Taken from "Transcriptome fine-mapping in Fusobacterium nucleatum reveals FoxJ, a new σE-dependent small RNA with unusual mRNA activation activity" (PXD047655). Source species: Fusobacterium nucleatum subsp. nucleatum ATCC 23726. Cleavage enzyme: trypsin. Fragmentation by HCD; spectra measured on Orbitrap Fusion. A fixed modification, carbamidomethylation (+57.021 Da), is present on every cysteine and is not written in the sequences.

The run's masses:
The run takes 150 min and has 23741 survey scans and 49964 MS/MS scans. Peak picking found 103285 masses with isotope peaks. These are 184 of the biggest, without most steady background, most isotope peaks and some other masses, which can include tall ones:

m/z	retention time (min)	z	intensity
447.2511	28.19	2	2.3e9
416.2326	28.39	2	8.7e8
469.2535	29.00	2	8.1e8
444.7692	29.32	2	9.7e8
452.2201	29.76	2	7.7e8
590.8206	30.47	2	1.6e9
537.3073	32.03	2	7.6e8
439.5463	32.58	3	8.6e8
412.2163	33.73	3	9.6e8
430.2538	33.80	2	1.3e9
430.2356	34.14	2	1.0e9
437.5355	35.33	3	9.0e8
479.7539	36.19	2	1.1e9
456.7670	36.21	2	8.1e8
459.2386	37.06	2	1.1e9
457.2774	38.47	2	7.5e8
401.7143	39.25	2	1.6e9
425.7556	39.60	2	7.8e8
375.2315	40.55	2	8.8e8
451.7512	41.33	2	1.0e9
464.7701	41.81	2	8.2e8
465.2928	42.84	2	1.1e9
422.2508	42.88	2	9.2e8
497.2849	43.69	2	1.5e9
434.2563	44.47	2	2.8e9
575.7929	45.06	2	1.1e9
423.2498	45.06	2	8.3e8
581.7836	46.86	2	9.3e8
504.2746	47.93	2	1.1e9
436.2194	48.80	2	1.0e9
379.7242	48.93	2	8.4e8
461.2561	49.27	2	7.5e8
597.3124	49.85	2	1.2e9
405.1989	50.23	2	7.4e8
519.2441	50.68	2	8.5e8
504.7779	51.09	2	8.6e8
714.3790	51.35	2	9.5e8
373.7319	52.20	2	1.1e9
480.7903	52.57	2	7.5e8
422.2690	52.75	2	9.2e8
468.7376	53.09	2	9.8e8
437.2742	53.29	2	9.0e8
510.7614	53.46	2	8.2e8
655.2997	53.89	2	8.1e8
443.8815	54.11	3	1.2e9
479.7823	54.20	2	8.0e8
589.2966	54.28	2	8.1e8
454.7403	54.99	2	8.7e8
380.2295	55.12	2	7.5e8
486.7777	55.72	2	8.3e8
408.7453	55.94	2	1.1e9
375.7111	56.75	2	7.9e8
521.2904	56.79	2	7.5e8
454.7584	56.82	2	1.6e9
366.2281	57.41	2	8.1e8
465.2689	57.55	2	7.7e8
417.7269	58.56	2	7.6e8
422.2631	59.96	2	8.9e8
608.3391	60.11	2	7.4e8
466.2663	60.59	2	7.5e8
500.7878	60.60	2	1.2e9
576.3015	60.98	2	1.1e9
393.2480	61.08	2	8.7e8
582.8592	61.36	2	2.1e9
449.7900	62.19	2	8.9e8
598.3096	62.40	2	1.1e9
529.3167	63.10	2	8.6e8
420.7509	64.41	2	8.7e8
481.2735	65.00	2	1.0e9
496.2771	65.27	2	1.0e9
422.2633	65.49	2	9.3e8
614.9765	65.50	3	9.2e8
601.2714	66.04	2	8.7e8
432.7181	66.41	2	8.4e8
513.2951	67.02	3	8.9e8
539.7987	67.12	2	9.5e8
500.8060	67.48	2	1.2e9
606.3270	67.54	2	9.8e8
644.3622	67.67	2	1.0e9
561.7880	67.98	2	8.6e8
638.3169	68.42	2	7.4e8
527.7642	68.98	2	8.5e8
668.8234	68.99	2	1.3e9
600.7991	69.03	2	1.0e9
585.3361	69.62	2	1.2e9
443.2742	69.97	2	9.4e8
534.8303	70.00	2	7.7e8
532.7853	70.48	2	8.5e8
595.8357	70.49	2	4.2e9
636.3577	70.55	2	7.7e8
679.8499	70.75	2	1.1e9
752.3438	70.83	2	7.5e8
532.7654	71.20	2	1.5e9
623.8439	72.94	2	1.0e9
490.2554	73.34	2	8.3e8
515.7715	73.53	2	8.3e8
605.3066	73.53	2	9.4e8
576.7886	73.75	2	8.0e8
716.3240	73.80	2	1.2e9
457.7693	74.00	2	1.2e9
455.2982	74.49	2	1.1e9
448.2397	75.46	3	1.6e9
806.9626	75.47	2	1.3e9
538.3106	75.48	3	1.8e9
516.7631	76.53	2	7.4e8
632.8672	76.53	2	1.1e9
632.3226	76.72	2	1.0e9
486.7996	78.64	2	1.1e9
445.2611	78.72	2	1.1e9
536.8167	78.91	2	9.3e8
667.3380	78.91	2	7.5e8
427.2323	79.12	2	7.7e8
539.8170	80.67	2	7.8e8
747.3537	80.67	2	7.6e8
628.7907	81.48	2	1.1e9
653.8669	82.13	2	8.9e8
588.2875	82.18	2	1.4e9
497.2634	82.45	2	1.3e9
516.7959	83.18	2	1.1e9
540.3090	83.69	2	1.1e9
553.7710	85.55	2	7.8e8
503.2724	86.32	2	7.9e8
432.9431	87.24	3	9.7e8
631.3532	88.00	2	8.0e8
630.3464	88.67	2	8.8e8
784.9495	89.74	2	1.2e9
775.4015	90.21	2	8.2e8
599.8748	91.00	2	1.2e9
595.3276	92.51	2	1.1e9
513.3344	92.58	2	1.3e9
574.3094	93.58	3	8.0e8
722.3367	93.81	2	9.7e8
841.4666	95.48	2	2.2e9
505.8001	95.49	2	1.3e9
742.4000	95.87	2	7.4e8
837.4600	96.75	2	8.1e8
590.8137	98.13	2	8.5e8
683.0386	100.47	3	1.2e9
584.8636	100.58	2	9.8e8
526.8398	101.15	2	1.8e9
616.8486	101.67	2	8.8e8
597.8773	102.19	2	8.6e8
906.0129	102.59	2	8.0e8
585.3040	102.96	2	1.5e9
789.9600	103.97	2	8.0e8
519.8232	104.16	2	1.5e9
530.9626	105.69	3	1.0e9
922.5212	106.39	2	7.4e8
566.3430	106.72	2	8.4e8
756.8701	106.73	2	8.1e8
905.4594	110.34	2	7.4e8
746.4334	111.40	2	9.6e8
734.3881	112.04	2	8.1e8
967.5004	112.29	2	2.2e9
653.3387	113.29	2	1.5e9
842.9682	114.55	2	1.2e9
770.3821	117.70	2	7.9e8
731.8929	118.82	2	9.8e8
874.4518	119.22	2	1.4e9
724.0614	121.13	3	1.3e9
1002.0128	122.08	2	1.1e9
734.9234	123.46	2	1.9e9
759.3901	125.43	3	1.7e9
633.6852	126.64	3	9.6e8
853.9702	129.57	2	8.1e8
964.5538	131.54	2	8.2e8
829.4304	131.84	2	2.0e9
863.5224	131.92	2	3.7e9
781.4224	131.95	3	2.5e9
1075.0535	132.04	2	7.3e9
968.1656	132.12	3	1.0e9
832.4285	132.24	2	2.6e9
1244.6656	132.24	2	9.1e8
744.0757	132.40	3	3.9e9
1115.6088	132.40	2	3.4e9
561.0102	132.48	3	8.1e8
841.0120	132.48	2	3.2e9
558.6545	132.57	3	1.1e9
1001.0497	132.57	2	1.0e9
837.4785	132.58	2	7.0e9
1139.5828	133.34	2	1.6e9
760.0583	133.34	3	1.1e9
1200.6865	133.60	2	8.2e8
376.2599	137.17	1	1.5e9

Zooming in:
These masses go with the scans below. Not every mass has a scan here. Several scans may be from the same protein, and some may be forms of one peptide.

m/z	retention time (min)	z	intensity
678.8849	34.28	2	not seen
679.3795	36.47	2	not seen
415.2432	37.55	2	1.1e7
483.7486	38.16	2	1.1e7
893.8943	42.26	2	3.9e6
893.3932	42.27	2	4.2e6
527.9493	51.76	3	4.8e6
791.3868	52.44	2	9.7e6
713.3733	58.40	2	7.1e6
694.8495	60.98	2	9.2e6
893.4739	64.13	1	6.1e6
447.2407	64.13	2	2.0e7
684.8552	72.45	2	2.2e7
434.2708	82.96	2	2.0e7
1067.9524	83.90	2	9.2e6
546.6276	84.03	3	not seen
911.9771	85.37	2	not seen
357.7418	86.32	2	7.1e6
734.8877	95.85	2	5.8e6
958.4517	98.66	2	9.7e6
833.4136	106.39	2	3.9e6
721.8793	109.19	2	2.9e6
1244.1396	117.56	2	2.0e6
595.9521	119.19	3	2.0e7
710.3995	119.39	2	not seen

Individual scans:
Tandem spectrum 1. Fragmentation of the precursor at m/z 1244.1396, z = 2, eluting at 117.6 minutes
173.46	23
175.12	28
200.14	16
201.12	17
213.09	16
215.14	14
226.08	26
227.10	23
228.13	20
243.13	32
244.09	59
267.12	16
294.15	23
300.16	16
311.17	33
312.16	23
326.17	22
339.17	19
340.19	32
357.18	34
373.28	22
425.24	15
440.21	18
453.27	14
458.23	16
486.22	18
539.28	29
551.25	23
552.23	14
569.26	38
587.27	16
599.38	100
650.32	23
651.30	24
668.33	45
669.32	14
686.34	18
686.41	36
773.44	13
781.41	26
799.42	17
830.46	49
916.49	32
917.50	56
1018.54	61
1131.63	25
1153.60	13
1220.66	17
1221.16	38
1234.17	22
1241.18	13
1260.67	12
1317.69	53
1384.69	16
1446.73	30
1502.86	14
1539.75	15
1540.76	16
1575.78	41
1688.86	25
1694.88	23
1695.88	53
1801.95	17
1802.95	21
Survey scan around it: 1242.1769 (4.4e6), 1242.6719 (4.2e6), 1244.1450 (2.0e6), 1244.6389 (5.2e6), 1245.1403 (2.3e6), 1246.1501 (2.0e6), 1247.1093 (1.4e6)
Peptide matches:
* ENIETVLLEEGEITSGSSPELLK, almost certain, 99%
From: Alpha-2-macroglobulin family protein (HMPREF0397_0223, D5RAI8)
Interpreted peaks: 200.14: internal-NI-CO; 201.12: internal-TV; 215.14: internal-IT; 226.08: b2-H2O; 227.10: internal-PE; 228.13: internal-NI; 243.13: internal-IE; 244.09: b2; 300.16: internal-GEI; 339.17: b3-H2O; 340.19: internal-PEL; 357.18: b3; 373.28: y3; 453.27: internal-PELL; 458.23: a4; 486.22: b4; 569.26: b5-H2O; 587.27: b5; 599.38: y5; 668.33: b6-H2O; 686.34: b6; 686.41: y6; 773.44: y7; 781.41: b7-H2O; 799.42: b7; 830.46: y8; 917.50: y9; 1018.54: y10; 1131.63: y11; 1260.67: y12; 1317.69: y13; 1446.73: y14; 1575.78: y15; 1688.86: y16; 1801.95: y17; 1802.95: y17 isotope

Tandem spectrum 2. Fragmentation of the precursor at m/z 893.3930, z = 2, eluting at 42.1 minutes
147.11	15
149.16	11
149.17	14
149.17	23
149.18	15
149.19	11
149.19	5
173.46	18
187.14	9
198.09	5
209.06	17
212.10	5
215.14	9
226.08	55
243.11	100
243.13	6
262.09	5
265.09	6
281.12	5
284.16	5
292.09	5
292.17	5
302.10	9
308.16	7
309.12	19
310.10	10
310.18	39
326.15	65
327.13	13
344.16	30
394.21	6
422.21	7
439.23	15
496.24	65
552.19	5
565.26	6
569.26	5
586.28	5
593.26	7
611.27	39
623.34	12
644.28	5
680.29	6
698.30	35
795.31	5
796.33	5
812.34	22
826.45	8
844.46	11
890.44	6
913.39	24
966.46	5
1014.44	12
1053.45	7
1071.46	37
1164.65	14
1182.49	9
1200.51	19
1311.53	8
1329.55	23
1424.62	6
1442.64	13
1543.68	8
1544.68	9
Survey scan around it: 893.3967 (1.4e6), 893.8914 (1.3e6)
Peptide matches:
* NQTLEEGTTNSN[Deamidated]GEYK, almost certain, 99%
From: Alpha-2-macroglobulin family protein (HMPREF0397_0223, D5RAI8)
Interpreted peaks: 147.11: y1; 187.14: internal-TL-CO; 215.14: internal-TL; 226.08: b2-NH3; 243.11: b2; 243.13: internal-LE; 292.17: y2-H2O; 302.10: internal-N[Deamidated]GE; 310.18: y2; 326.15: b3-H2O; 327.13: b3-NH3; 344.16: b3; 439.23: b4-H2O; 496.24: y4; 569.26: b5-NH3; 586.28: b5; 593.26: y5-H2O; 611.27: y5; 680.29: y6-H2O; 698.30: y6; 795.31: y7-NH3; 812.34: y7; 913.39: y8; 1014.44: y9; 1053.45: y10-H2O; 1071.46: y10; 1182.49: y11-H2O; 1200.51: y11; 1311.53: y12-H2O; 1329.55: y12; 1424.62: y13-H2O; 1442.64: y13; 1543.68: y14; 1544.68: y14 isotope

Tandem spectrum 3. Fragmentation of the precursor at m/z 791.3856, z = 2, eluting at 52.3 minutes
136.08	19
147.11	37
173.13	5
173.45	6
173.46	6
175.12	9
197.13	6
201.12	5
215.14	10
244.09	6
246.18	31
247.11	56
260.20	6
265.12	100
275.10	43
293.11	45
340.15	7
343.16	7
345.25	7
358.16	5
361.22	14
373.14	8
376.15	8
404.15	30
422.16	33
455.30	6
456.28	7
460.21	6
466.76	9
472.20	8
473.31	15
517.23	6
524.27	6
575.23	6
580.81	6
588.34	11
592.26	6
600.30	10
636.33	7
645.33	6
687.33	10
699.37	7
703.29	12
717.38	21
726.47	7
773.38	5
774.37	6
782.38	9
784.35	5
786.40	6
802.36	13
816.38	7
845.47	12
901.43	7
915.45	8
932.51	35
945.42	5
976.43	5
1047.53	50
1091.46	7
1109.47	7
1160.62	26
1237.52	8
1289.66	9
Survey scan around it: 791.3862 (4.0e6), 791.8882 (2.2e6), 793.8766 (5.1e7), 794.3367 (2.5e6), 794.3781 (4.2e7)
Peptide matches:
* EYEIDSKEDQVVK, almost certain, 99%
From: Alpha-2-macroglobulin family protein (HMPREF0397_0223, D5RAI8)
Interpreted peaks: 136.08: imm Y; 147.11: y1; 244.09: internal-DQ; 246.18: y2; 265.12: a2; 275.10: b2-H2O; 293.11: b2; 340.15: internal-EID-H2O; 343.16: internal-DQV; 345.25: y3; 358.16: internal-EID; 373.14: internal-EDQ; 404.15: b3-H2O; 422.16: b3; 455.30: y4-H2O; 456.28: y4-NH3; 460.21: internal-DSKE; 466.76: y8(2+); 472.20: internal-EDQV; 473.31: y4; 517.23: b4-H2O; 524.27: y9(2+); 580.81: y10(2+); 588.34: y5; 636.33: y11-H2O(2+); 645.33: y11(2+); 699.37: y6-H2O; 717.38: y6; 782.38: prec-H2O(2+); 845.47: y7; 932.51: y8; 976.43: b8-H2O; 1047.53: y9; 1091.46: b9-H2O; 1109.47: b9; 1160.62: y10; 1237.52: b10; 1289.66: y11

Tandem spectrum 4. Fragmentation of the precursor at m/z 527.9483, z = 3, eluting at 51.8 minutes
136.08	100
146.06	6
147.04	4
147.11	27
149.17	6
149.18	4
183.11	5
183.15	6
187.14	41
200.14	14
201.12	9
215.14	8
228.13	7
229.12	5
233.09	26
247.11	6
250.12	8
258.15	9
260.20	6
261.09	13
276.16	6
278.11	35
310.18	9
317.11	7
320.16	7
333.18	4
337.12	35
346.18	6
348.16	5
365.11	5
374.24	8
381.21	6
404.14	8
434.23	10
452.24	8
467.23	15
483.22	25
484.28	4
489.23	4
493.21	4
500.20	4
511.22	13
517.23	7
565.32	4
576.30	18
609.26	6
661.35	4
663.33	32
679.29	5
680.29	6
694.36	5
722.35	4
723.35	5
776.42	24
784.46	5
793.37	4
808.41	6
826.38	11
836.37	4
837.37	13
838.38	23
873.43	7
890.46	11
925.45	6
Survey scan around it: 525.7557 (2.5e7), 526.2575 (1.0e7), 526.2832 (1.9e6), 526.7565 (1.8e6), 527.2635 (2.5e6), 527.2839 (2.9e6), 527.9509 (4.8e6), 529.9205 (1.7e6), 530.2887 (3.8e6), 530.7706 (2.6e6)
Peptide matches:
* RHGTIENLNITADK, highly likely, 90%
From: Alpha-2-macroglobulin family protein (HMPREF0397_0223, D5RAI8)
Interpreted peaks: 147.11: y1; 276.16: b2-H2O; 333.18: y3; 434.23: y4; 452.24: b4; 565.32: b5; 661.35: y6; 694.36: b6; 808.41: b7

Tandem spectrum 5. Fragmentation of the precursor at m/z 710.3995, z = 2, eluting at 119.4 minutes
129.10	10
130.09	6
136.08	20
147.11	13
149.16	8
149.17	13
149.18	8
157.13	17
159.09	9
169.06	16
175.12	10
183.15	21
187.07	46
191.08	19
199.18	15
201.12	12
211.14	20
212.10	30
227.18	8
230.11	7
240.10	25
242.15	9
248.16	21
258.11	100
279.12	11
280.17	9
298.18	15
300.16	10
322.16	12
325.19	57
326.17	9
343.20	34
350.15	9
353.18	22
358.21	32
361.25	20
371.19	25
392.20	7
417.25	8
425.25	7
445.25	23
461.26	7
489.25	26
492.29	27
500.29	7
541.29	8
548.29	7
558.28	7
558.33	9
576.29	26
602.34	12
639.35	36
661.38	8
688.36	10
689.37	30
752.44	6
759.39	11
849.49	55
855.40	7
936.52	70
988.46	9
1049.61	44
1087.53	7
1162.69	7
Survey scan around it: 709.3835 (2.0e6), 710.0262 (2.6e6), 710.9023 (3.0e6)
Peptide matches:
* EGAIISPIFMLTK, almost certain, 99%
From: DUF1858 domain-containing protein (HMPREF0397_1696, D5RER1)
Interpreted peaks: 129.10: y1-H2O; 130.09: y1-NH3; 147.11: y1; 169.06: b2-H2O; 183.15: internal-PI-CO; 187.07: b2; 199.18: internal-II-CO; 201.12: internal-IS; 211.14: internal-PI; 227.18: internal-II; 230.11: a3; 240.10: b3-H2O; 242.15: internal-GAI; 248.16: y2; 258.11: b3; 279.12: internal-FM; 280.17: internal-ISP-H2O; 298.18: internal-ISP; 343.20: a4; 353.18: b4-H2O; 358.21: internal-PIF; 361.25: y3; 371.19: b4; 392.20: internal-IFM; 425.25: y7(2+); 445.25: internal-SPIF; 489.25: internal-PIFM; 492.29: y4; 602.34: internal-PIFML; 639.35: y5; 752.44: y6; 849.49: y7; 936.52: y8; 1049.61: y9; 1162.69: y10

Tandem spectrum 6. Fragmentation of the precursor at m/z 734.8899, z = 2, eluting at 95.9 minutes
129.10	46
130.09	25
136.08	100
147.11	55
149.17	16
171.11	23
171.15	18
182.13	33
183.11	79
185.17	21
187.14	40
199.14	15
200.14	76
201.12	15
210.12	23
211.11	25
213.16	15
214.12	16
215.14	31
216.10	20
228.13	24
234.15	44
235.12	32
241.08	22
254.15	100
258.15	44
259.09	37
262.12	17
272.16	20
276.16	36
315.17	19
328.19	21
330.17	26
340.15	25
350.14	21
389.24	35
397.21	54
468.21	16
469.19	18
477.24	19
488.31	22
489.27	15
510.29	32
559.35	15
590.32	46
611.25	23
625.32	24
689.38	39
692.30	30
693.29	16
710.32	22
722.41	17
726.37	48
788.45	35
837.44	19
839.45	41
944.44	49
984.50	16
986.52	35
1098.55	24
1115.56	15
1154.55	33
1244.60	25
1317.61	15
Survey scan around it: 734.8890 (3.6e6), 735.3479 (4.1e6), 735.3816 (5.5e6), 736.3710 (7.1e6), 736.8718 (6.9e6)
Peptide matches:
* GTIVNFDYAVIEK, almost certain, 98%
From: Alpha-2-macroglobulin family protein (HMPREF0397_0223, D5RAI8)
Interpreted peaks: 129.10: y1-H2O; 130.09: y1-NH3; 136.08: imm Y; 147.11: y1; 254.15: b3-H2O; 258.15: y2-H2O; 272.16: b3; 276.16: y2; 350.14: internal-DYA; 389.24: y3; 488.31: y4; 559.35: y5; 722.41: y6; 837.44: y7; 984.50: y8; 1098.55: y9
Probable second peptide in the scan: LTFTPHIDGGDYVVVTNVEK (3+, m/z 735.38): 215.14: b2; 489.27: y4; 590.32: y5; 689.38: y6; 788.45: y7; 1154.55: b11; 1317.61: b12

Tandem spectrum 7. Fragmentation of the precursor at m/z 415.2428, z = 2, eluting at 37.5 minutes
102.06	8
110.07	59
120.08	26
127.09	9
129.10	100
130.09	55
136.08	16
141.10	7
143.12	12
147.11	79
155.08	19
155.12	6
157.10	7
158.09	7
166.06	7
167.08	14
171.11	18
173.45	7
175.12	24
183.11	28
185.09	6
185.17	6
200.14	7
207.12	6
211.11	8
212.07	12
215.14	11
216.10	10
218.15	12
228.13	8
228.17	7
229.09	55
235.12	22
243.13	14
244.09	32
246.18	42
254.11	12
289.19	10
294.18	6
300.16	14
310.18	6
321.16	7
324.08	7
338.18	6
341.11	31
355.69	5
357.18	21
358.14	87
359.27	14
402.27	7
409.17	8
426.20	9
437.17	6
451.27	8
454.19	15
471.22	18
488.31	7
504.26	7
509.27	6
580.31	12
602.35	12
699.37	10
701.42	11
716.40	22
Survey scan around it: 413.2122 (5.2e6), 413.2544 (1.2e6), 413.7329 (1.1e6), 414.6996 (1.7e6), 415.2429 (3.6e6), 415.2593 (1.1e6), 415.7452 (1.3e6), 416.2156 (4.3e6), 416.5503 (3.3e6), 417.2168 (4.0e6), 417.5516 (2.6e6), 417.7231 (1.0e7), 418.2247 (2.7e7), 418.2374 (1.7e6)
Peptide matches:
* INNEIVK, almost certain, 99%
From: Alpha-2-macroglobulin family protein (HMPREF0397_0223, D5RAI8)
Interpreted peaks: 102.06: imm E; 129.10: y1-H2O; 130.09: y1-NH3; 147.11: y1; 200.14: a2; 211.11: b2-NH3; 228.13: b2; 228.17: y2-H2O; 246.18: y2; 357.18: internal-NEI; 358.14: internal-NNE; 359.27: y3; 454.19: b4-NH3; 471.22: b4; 488.31: y4; 602.35: y5; 699.37: y6-NH3; 716.40: y6

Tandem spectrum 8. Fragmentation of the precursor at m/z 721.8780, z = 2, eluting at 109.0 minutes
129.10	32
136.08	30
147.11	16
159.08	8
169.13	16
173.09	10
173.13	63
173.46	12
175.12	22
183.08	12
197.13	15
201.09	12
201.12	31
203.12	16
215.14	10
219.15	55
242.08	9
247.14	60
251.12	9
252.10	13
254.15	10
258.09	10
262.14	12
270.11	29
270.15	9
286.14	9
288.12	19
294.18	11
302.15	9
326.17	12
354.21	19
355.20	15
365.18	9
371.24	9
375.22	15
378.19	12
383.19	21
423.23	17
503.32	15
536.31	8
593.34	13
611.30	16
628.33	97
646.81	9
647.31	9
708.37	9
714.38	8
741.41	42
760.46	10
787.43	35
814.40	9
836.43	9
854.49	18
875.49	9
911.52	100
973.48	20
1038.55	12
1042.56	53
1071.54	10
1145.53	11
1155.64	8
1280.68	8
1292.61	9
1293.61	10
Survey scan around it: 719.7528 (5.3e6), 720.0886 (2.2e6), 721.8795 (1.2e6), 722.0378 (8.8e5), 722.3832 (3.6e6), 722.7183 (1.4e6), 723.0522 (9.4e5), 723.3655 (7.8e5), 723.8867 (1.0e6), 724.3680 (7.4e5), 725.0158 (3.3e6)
Peptide matches:
* EASLMGLLPCPVR, almost certain, 99%
From: DUF1858 domain-containing protein (HMPREF0397_1696, D5RER1)
Interpreted peaks: 173.09: a2; 175.12: y1; 183.08: b2-H2O; 201.09: b2; 270.11: b3-H2O; 288.12: b3; 302.15: internal-LMG; 354.21: y3-NH3; 371.24: y3; 383.19: b4-H2O; 611.30: y5-NH3; 628.33: y5; 741.41: y6; 854.49: y7; 911.52: y8; 1042.56: y9; 1155.64: y10

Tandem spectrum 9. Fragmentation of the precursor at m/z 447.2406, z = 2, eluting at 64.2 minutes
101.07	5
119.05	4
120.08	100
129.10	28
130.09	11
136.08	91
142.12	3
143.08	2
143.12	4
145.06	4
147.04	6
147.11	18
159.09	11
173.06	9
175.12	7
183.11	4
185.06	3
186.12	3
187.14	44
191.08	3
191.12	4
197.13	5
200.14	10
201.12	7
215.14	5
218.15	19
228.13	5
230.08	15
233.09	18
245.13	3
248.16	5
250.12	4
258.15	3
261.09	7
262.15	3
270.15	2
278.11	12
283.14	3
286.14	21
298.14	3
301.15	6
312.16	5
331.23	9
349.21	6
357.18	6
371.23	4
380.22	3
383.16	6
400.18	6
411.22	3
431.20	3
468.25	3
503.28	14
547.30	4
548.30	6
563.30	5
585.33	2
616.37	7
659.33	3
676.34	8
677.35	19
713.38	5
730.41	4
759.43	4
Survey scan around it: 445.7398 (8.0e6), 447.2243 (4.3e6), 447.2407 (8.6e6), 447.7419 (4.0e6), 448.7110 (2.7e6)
Peptide matches:
* YNIGDIAK, almost certain, 99%
From: Alpha-2-macroglobulin family protein (HMPREF0397_0223, D5RAI8)
Interpreted peaks: 129.10: y1-H2O; 130.09: y1-NH3; 136.08: imm Y; 147.11: y1; 200.14: y2-H2O; 201.12: y2-NH3; 218.15: y2; 250.12: a2; 261.09: b2-NH3; 278.11: b2; 286.14: internal-IGD; 331.23: y3; 357.18: internal-GDIA; 400.18: internal-NIGD; 503.28: y5; 616.37: y6; 713.38: y7-NH3; 730.41: y7

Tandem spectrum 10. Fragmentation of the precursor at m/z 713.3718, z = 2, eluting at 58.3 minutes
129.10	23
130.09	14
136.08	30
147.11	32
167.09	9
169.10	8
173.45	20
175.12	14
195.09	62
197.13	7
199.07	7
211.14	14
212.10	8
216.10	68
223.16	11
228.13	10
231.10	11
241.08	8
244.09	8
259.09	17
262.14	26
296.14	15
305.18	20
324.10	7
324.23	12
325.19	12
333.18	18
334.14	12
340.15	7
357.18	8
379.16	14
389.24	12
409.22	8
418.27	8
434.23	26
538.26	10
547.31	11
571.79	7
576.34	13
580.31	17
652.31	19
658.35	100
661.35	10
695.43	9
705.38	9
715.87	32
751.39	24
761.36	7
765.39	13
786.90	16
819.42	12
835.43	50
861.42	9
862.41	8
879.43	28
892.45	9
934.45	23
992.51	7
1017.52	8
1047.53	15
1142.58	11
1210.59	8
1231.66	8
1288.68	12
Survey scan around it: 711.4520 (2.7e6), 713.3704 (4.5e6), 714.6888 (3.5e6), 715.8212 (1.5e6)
Against scan 4, the neutral mass is about 156.09 Da lighter. Shared peaks include scan 4's y1, y3, y4 and y6. Shifted by that mass: scan 4's b4 to 296.14 (b3 here), b5 to 409.22 (b4 here), b6 to 538.26 (b5 here), b7 to 652.31 (b6 here).
Peptide matches:
* HGTIENLNITADK, almost certain, 99%
From: Alpha-2-macroglobulin family protein (HMPREF0397_0223, D5RAI8)
Interpreted peaks: 129.10: y1-H2O; 130.09: y1-NH3; 147.11: y1; 167.09: a2; 195.09: b2; 262.14: y2; 296.14: b3; 333.18: y3; 357.18: internal-IEN; 409.22: b4; 434.23: y4; 538.26: b5; 547.31: y5; 652.31: b6; 661.35: y6; 765.39: b7; 861.42: b8-H2O; 862.41: b8-NH3; 879.43: b8; 992.51: b9; 1017.52: y9; 1231.66: y11; 1288.68: y12
Probable second peptide in the scan: TNYLDNEGTISAK (2+, m/z 713.35): 216.10: b2; 305.18: y3; 379.16: b3; 418.27: y4; 576.34: y6; 705.38: y7; 819.42: y8; 934.45: y9; 1047.53: y10; 1210.59: y11

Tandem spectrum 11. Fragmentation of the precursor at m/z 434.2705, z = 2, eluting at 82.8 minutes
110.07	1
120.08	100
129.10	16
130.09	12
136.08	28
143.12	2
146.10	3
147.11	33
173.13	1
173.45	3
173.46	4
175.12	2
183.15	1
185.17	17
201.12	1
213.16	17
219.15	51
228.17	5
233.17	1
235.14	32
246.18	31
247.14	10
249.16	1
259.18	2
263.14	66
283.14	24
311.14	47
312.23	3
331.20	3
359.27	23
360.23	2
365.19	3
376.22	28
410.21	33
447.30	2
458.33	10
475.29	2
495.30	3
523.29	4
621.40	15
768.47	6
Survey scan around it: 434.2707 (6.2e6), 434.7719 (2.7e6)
Peptide matches:
* VFYVLVK, almost certain, 99%
From: Alpha-2-macroglobulin family protein (HMPREF0397_0223, D5RAI8)
Interpreted peaks: 120.08: imm F; 129.10: y1-H2O; 130.09: y1-NH3; 136.08: imm Y; 147.11: y1; 185.17: internal-VL-CO; 213.16: internal-VL; 219.15: a2; 228.17: y2-H2O; 235.14: internal-YV-CO; 246.18: y2; 247.14: b2; 263.14: internal-YV; 283.14: internal-FY-CO; 311.14: internal-FY; 312.23: internal-VLV; 359.27: y3; 376.22: y6-NH3(2+); 410.21: b3; 458.33: y4; 475.29: internal-YVLV; 523.29: internal-FYVL; 621.40: y5; 768.47: y6

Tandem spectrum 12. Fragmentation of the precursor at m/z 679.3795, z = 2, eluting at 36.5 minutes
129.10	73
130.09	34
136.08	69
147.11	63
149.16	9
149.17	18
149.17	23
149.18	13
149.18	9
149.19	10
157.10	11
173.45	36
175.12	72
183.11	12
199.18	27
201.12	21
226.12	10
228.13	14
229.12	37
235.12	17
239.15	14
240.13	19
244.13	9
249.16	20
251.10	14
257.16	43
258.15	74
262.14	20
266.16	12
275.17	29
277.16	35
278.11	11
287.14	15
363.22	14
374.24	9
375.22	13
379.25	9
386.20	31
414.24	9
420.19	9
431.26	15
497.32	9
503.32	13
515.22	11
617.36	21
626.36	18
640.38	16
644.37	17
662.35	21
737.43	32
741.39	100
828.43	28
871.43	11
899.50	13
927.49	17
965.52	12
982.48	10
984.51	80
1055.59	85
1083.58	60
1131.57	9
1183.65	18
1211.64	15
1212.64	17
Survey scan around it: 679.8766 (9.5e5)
Peptide matches:
* IINREN[Deamidated]SVGVQK, almost certain, 99%
From: Alpha-2-macroglobulin family protein (HMPREF0397_0223, D5RAI8)
Interpreted peaks: 129.10: y1-H2O; 130.09: y1-NH3; 147.11: y1; 199.18: a2; 226.12: internal-SVG-H2O; 244.13: internal-SVG; 257.16: y2-H2O; 258.15: y2-NH3; 275.17: y2; 374.24: y3; 414.24: y4-NH3; 431.26: y4; 497.32: b4; 515.22: internal-NREN[Deamidated]; 617.36: y6; 626.36: b5; 741.39: b6; 828.43: b7; 899.50: a8; 927.49: b8; 984.51: b9; 1055.59: a10; 1083.58: b10; 1131.57: y10; 1183.65: a11; 1211.64: b11; 1212.64: b11 isotope

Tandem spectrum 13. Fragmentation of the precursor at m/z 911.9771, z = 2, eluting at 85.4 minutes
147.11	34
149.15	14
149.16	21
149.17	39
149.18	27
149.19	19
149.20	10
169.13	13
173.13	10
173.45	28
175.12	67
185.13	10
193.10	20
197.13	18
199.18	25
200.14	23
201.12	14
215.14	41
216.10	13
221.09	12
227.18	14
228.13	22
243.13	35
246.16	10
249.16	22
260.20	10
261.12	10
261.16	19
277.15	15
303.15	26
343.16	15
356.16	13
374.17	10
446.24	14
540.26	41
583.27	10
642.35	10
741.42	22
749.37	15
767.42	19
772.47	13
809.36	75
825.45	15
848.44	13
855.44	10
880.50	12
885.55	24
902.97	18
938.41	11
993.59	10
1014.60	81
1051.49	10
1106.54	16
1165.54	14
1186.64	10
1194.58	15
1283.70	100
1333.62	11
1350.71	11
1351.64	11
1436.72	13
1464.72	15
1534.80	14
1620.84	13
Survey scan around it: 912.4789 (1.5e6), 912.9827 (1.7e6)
Peptide matches:
* GYYRPGDEINVSLIAR, almost certain, 99%
From: Alpha-2-macroglobulin family protein (HMPREF0397_0223, D5RAI8)
Interpreted peaks: 173.13: internal-SL-CO; 175.12: y1; 185.13: internal-IA; 193.10: a2; 199.18: internal-LI-CO; 200.14: internal-IN-CO; 201.12: internal-SL; 215.14: internal-EI-CO; 221.09: b2; 227.18: internal-LI; 228.13: internal-IN; 243.13: internal-EI; 246.16: y2; 356.16: a3; 540.26: b4; 583.27: b10(2+); 642.35: y12(2+); 772.47: y7; 809.36: b7; 885.55: y8; 902.97: prec-H2O(2+); 938.41: b8; 1014.60: y9; 1051.49: b9; 1165.54: b10; 1186.64: y11; 1283.70: y12; 1333.62: b12-H2O; 1351.64: b12; 1436.72: a13; 1464.72: b13

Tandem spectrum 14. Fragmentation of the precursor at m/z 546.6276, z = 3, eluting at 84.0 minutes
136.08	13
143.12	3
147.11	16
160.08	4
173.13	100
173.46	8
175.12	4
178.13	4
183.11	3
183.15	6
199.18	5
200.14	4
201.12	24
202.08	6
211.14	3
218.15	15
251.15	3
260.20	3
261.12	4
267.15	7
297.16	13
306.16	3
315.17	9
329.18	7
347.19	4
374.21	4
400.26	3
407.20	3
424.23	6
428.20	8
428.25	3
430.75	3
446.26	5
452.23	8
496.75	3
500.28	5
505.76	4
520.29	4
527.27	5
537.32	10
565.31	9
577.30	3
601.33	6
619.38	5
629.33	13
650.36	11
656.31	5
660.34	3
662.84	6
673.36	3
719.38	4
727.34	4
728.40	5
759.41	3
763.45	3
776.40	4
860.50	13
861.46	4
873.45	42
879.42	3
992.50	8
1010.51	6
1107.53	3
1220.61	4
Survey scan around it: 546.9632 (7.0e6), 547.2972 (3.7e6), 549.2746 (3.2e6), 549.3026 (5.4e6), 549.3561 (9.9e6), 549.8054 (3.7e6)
Peptide matches:
* SLLSNLHPAQMVEAK, almost certain, 99%
From: DUF1858 domain-containing protein (HMPREF0397_1696, D5RER1)
Interpreted peaks: 147.11: y1; 173.13: a2; 183.11: b2-H2O; 200.14: y2-H2O; 201.12: b2; 202.08: internal-SN; 218.15: y2; 251.15: internal-LH; 297.16: internal-PAQ; 315.17: internal-LSN; 329.18: y3-H2O; 347.19: y3; 374.21: b7-H2O(2+); 428.20: internal-PAQM; 428.25: y4-H2O; 446.26: y4; 452.23: internal-SNLH; 496.75: y9-H2O(2+); 505.76: y9(2+); 527.27: internal-PAQMV; 577.30: y5; 656.31: internal-PAQMVE; 662.84: y12(2+); 719.38: y13(2+); 776.40: y7; 873.45: y8; 992.50: y9-H2O; 1010.51: y9; 1220.61: y11-NH3
Probable second peptide in the scan: RTLEEVYEPYLVK (3+, m/z 546.96): 500.28: b4; 619.38: y5; 629.33: b5; 728.40: b6

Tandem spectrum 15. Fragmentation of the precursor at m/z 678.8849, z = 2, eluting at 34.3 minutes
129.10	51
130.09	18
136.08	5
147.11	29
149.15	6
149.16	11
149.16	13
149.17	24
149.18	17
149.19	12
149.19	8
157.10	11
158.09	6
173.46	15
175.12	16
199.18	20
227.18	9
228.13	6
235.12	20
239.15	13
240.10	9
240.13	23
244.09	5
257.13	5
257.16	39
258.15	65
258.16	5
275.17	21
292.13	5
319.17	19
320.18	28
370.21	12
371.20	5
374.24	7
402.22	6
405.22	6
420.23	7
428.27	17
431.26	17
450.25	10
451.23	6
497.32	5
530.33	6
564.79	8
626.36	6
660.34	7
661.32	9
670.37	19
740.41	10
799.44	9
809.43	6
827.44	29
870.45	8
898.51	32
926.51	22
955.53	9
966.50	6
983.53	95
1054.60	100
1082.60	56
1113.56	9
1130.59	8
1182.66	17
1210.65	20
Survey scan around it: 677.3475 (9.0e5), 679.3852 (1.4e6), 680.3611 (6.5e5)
Relative to scan 12, this peptide measures about 0.99 Da lighter. Shared peaks include that scan's b4, b5, y1, y2, y3 and y4. Moved by the same mass: that scan's b6 to 740.41, b7 to 827.44, b8 to 926.51, b9 to 983.53, b10 to 1082.60.
Peptide matches:
* IINRENSVGVQK, almost certain, 99%
From: Alpha-2-macroglobulin family protein (HMPREF0397_0223, D5RAI8)
Interpreted peaks: 129.10: y1-H2O; 130.09: y1-NH3; 147.11: y1; 157.10: internal-VG; 199.18: a2; 227.18: b2; 228.13: internal-IN; 244.09: internal-EN; 257.16: y2-H2O; 258.15: y2-NH3; 275.17: y2; 374.24: y3; 405.22: b7-H2O(2+); 431.26: y4; 497.32: b4; 530.33: y5; 626.36: b5; 670.37: prec-NH3(2+); 740.41: b6; 799.44: a7; 809.43: b7-H2O; 827.44: b7; 898.51: a8; 926.51: b8; 955.53: a9; 966.50: b9-NH3; 983.53: b9; 1054.60: a10; 1082.60: b10; 1113.56: y10-NH3; 1130.59: y10; 1182.66: a11; 1210.65: b11

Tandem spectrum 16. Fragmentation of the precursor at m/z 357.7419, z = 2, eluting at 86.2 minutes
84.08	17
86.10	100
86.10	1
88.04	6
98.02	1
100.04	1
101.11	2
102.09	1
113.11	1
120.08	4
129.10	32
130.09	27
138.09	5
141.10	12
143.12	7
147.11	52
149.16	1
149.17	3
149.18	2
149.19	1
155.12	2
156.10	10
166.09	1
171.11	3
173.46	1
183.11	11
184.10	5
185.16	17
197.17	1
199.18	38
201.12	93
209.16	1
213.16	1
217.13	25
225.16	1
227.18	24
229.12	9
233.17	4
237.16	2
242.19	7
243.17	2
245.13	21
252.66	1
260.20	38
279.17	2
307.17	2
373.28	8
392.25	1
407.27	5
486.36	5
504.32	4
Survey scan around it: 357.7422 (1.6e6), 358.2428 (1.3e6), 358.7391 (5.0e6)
Peptide matches: no reliable match

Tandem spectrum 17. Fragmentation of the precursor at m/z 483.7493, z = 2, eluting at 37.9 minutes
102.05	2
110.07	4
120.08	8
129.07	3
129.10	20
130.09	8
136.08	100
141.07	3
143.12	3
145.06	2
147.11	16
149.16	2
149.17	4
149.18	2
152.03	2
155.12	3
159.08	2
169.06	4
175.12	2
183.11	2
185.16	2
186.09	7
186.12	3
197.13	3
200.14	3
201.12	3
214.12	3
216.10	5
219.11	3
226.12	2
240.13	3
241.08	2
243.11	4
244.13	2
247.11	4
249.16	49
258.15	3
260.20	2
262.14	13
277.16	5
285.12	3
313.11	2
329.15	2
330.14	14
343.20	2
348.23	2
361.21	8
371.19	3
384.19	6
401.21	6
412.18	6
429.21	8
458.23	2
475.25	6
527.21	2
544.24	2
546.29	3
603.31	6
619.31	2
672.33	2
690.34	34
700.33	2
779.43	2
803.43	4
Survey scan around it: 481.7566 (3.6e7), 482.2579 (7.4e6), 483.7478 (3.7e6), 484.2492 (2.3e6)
Peptide matches:
* YLSGANVDK, almost certain, 99%
From: Alpha-2-macroglobulin family protein (HMPREF0397_0223, D5RAI8)
Interpreted peaks: 129.07: internal-GA; 129.10: y1-H2O; 130.09: y1-NH3; 136.08: imm Y; 145.06: internal-SG; 147.11: y1; 183.11: internal-LS-H2O; 186.09: internal-AN; 186.12: internal-NV-CO; 201.12: internal-LS; 214.12: internal-NV; 216.10: internal-SGA; 240.13: internal-LSG-H2O; 243.11: internal-GAN; 244.13: y2-H2O; 249.16: a2; 258.15: internal-LSG; 262.14: y2; 277.16: b2; 329.15: internal-NVD; 330.14: internal-SGAN; 343.20: y3-H2O; 361.21: y3; 458.23: y4-NH3; 475.25: y4; 546.29: y5; 603.31: y6; 672.33: y7-H2O; 690.34: y7; 803.43: y8

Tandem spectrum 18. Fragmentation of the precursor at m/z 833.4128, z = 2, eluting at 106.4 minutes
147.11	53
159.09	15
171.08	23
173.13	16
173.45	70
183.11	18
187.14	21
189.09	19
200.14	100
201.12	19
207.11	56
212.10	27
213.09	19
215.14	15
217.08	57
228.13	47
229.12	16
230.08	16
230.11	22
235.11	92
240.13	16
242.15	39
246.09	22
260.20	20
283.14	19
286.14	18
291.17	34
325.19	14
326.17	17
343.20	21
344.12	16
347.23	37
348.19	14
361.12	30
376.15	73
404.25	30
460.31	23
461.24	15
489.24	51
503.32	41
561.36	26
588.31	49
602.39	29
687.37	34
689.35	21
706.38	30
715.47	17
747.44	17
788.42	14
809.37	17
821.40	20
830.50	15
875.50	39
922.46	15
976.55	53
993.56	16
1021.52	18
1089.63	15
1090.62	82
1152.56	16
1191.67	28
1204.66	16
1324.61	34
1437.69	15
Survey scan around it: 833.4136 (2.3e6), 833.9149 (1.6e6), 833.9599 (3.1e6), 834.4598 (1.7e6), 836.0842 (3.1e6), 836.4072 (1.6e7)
Peptide matches:
* TDMNDLTGAWTLSIK, almost certain, 99%
From: Alpha-2-macroglobulin family protein (HMPREF0397_0223, D5RAI8)
Interpreted peaks: 147.11: y1; 159.09: imm W; 189.09: a2; 212.10: internal-TGA-H2O; 217.08: b2; 230.11: internal-TGA; 260.20: y2; 343.20: internal-LTGA; 347.23: y3; 361.12: internal-DMN; 460.31: y4; 561.36: y5; 747.44: y6; 875.50: y8; 976.55: y9; 1089.63: y10; 1204.66: y11

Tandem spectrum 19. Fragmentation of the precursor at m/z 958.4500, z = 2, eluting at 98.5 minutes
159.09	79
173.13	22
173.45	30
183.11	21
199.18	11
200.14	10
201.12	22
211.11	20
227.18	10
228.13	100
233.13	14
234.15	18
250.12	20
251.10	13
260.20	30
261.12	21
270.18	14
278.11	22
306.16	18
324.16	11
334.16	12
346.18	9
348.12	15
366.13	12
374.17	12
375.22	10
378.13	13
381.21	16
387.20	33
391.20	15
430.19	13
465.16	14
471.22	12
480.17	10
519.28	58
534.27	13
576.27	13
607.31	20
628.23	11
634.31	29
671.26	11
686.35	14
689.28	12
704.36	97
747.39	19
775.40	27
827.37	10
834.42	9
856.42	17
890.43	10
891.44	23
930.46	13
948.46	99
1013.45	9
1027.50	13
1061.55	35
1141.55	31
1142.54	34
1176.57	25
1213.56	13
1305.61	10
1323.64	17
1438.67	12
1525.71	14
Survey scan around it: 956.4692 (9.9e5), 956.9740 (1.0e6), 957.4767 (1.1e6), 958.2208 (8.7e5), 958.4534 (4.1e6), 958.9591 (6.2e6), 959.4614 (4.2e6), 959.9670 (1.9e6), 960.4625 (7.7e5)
Peptide matches:
* INYSDFDIGGSLDGSDLK, almost certain, 99%
From: Alpha-2-macroglobulin family protein (HMPREF0397_0223, D5RAI8)
Interpreted peaks: 200.14: a2; 211.11: b2-NH3; 228.13: b2; 260.20: y2; 348.12: internal-YSD-H2O; 366.13: internal-YSD; 374.17: b3-NH3; 375.22: y3; 378.13: internal-DFD; 391.20: b3; 465.16: internal-SDFD; 480.17: internal-NYSD; 519.28: y5; 634.31: y6; 747.39: y7; 834.42: y8; 891.44: y9; 930.46: y10-H2O; 948.46: y10; 1061.55: y11; 1176.57: y12; 1323.64: y13; 1438.67: y14; 1525.71: y15

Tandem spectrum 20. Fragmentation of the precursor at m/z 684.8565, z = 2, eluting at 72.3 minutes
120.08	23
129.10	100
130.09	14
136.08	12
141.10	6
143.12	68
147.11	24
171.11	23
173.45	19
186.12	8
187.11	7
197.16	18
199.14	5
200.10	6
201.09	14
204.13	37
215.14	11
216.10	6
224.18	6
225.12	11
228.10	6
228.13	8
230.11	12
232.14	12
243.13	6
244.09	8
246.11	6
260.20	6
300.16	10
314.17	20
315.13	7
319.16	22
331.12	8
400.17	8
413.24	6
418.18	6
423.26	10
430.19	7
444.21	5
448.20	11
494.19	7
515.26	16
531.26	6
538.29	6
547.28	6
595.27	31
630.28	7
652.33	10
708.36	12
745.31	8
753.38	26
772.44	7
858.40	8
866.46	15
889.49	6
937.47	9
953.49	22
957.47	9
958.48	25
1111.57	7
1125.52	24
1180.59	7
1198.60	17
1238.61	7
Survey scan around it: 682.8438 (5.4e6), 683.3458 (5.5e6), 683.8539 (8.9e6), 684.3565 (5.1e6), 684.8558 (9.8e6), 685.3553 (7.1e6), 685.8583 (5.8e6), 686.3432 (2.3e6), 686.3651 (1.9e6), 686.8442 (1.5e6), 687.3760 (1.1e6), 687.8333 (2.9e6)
Peptide matches:
* GISGTSLTNDYIK, almost certain, 99%
From: Alpha-2-macroglobulin family protein (HMPREF0397_0223, D5RAI8)
Interpreted peaks: 129.10: y1-H2O; 130.09: y1-NH3; 136.08: imm Y; 143.12: a2; 147.11: y1; 171.11: b2; 228.10: internal-SGT-H2O; 246.11: internal-SGT; 260.20: y2; 331.12: internal-TND; 423.26: y3; 494.19: internal-TNDY; 538.29: y4; 547.28: y10-H2O(2+); 652.33: y5; 753.38: y6; 866.46: y7; 953.49: y8; 1111.57: y10; 1180.59: y11-H2O; 1198.60: y11

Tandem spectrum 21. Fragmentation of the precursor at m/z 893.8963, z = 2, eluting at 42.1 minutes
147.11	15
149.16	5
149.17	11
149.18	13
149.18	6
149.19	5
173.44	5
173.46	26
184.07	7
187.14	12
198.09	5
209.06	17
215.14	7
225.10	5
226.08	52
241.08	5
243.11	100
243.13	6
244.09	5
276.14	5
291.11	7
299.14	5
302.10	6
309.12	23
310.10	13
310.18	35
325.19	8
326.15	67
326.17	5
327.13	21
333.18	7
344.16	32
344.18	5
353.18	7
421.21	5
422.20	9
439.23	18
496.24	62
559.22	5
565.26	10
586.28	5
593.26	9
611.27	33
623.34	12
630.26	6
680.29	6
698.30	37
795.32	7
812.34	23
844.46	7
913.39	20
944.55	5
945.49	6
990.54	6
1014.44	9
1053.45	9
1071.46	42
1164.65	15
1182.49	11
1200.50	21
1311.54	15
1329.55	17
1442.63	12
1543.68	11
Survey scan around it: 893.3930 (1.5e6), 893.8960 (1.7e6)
Peptide matches:
* NQTLEEGTTNSN[Deamidated]GEYK as its M+1 isotope, highly likely, 85%
From: Alpha-2-macroglobulin family protein (HMPREF0397_0223, D5RAI8)
Interpreted peaks: 147.11: y1; 187.14: internal-TL-CO; 215.14: internal-TL; 225.10: b2-H2O; 226.08: b2-NH3; 243.11: b2; 243.13: internal-LE; 302.10: internal-N[Deamidated]GE; 310.18: y2; 326.15: b3-H2O; 326.17: internal-TLE-H2O; 327.13: b3-NH3; 344.16: b3; 344.18: internal-TLE; 421.21: y3-H2O; 439.23: b4-H2O; 496.24: y4; 586.28: b5; 593.26: y5-H2O; 611.27: y5; 680.29: y6-H2O; 698.30: y6; 795.32: y7-NH3; 812.34: y7; 913.39: y8; 1014.44: y9; 1053.45: y10-H2O; 1071.46: y10; 1182.49: y11-H2O; 1200.50: y11; 1311.54: y12-H2O; 1329.55: y12; 1442.63: y13; 1543.68: y14

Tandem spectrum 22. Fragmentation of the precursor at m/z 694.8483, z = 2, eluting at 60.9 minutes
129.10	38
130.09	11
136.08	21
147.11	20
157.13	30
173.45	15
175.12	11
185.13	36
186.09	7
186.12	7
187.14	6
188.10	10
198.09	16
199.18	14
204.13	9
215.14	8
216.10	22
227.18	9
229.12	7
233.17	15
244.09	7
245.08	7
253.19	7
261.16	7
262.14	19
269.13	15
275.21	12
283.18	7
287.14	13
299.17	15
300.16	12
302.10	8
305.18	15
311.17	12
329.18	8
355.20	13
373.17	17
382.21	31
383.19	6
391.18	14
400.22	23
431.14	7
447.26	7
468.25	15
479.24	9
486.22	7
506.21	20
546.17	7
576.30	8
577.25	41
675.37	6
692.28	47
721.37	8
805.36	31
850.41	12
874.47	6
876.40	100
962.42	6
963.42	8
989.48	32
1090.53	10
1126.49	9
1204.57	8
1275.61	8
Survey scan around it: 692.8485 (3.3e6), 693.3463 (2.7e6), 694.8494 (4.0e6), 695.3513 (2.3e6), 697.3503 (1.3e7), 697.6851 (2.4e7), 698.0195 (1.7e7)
Peptide matches:
* IANTIAIDADEDK, almost certain, 99%
From: Alpha-2-macroglobulin family protein (HMPREF0397_0223, D5RAI8)
Interpreted peaks: 129.10: y1-H2O; 130.09: y1-NH3; 147.11: y1; 157.13: a2; 185.13: b2; 186.09: internal-AN; 187.14: internal-TI-CO; 188.10: internal-NT-CO; 198.09: internal-NT-H2O; 215.14: internal-TI; 216.10: internal-NT; 229.12: internal-ID; 245.08: internal-DE; 262.14: y2; 269.13: internal-ANT-H2O; 287.14: internal-ANT; 299.17: b3; 300.16: internal-AID; 302.10: internal-DAD; 311.17: internal-NTI-H2O; 329.18: internal-NTI; 373.17: y3-H2O; 382.21: b4-H2O; 383.19: b4-NH3; 391.18: y3; 400.22: b4; 431.14: internal-DADE; 506.21: y4; 577.25: y5; 692.28: y6; 805.36: y7; 876.40: y8; 989.48: y9; 1090.53: y10; 1204.57: y11; 1275.61: y12

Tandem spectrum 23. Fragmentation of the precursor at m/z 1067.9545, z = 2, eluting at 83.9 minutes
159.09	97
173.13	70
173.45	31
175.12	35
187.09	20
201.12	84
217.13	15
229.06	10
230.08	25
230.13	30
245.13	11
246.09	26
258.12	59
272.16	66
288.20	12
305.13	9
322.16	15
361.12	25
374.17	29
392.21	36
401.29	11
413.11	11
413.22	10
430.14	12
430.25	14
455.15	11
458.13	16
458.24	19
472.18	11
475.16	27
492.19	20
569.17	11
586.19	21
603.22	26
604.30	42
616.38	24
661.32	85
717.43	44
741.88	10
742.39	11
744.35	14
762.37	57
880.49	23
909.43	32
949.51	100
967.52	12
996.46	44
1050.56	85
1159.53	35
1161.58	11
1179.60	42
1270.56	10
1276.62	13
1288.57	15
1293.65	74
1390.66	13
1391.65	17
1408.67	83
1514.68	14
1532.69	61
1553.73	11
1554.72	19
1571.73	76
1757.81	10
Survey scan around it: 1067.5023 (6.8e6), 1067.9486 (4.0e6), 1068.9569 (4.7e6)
Peptide matches:
* MNDNQPFEYSFTGPDGSTK, almost certain, 99%
From: Alpha-2-macroglobulin family protein (HMPREF0397_0223, D5RAI8)
Interpreted peaks: 229.06: b2-NH3; 246.09: b2; 361.12: b3; 374.17: internal-PFE; 392.21: y4; 458.13: b4-NH3; 472.18: internal-NDNQ; 475.16: b4; 586.19: b5-NH3; 603.22: b5; 604.30: y6; 661.32: y7; 744.35: y8-H2O; 762.37: y8; 909.43: y9; 996.46: y10; 1159.53: y11; 1270.56: y12-H2O; 1288.57: y12; 1514.68: y14-H2O; 1532.69: y14

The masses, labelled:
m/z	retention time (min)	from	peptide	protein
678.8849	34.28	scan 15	IINRENSVGVQK	Alpha-2-macroglobulin family protein (D5RAI8)
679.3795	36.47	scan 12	IINREN[Deamidated]SVGVQK	Alpha-2-macroglobulin family protein (D5RAI8)
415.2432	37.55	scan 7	INNEIVK	Alpha-2-macroglobulin family protein (D5RAI8)
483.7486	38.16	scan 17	YLSGANVDK	Alpha-2-macroglobulin family protein (D5RAI8)
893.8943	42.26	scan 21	NQTLEEGTTNSN[Deamidated]GEYK as its M+1 isotope	Alpha-2-macroglobulin family protein (D5RAI8)
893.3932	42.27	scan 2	NQTLEEGTTNSN[Deamidated]GEYK	Alpha-2-macroglobulin family protein (D5RAI8)
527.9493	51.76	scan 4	RHGTIENLNITADK	Alpha-2-macroglobulin family protein (D5RAI8)
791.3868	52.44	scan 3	EYEIDSKEDQVVK	Alpha-2-macroglobulin family protein (D5RAI8)
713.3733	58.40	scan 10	HGTIENLNITADK	Alpha-2-macroglobulin family protein (D5RAI8)
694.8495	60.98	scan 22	IANTIAIDADEDK	Alpha-2-macroglobulin family protein (D5RAI8)
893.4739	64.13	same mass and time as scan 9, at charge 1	YNIGDIAK	Alpha-2-macroglobulin family protein (D5RAI8)
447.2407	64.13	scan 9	YNIGDIAK	Alpha-2-macroglobulin family protein (D5RAI8)
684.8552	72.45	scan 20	GISGTSLTNDYIK	Alpha-2-macroglobulin family protein (D5RAI8)
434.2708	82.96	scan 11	VFYVLVK	Alpha-2-macroglobulin family protein (D5RAI8)
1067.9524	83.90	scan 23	MNDNQPFEYSFTGPDGSTK	Alpha-2-macroglobulin family protein (D5RAI8)
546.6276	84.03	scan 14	SLLSNLHPAQMVEAK	DUF1858 domain-containing protein (D5RER1)
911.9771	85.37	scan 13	GYYRPGDEINVSLIAR	Alpha-2-macroglobulin family protein (D5RAI8)
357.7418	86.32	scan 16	unknown	-
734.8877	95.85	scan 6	GTIVNFDYAVIEK	Alpha-2-macroglobulin family protein (D5RAI8)
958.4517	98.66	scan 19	INYSDFDIGGSLDGSDLK	Alpha-2-macroglobulin family protein (D5RAI8)
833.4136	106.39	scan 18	TDMNDLTGAWTLSIK	Alpha-2-macroglobulin family protein (D5RAI8)
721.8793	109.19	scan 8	EASLMGLLPCPVR	DUF1858 domain-containing protein (D5RER1)
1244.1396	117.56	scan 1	ENIETVLLEEGEITSGSSPELLK	Alpha-2-macroglobulin family protein (D5RAI8)
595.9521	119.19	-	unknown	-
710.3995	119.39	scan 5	EGAIISPIFMLTK	DUF1858 domain-containing protein (D5RER1)

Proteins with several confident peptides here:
- Scans 1, 2, 3, 4, 6, 7, 9, 10, 11, 12, 13, 15, 17, 18, 19, 20, 21, 22 and 23: 17 peptides of Alpha-2-macroglobulin family protein (HMPREF0397_0223, D5RAI8). These scans cover residues 119-131, 212-224, 320-335, 343-349, 364-381, 389-404, 409-434, 447-461, 477-489, 509-530, 606-617, 671-693, 728-741 and 744-751 of its 1618 residues.
- Scans 5, 8 and 14: 3 peptides of DUF1858 domain-containing protein (HMPREF0397_1696, D5RER1). These scans cover residues 81-93, 263-277 and 305-317 of its 392 residues.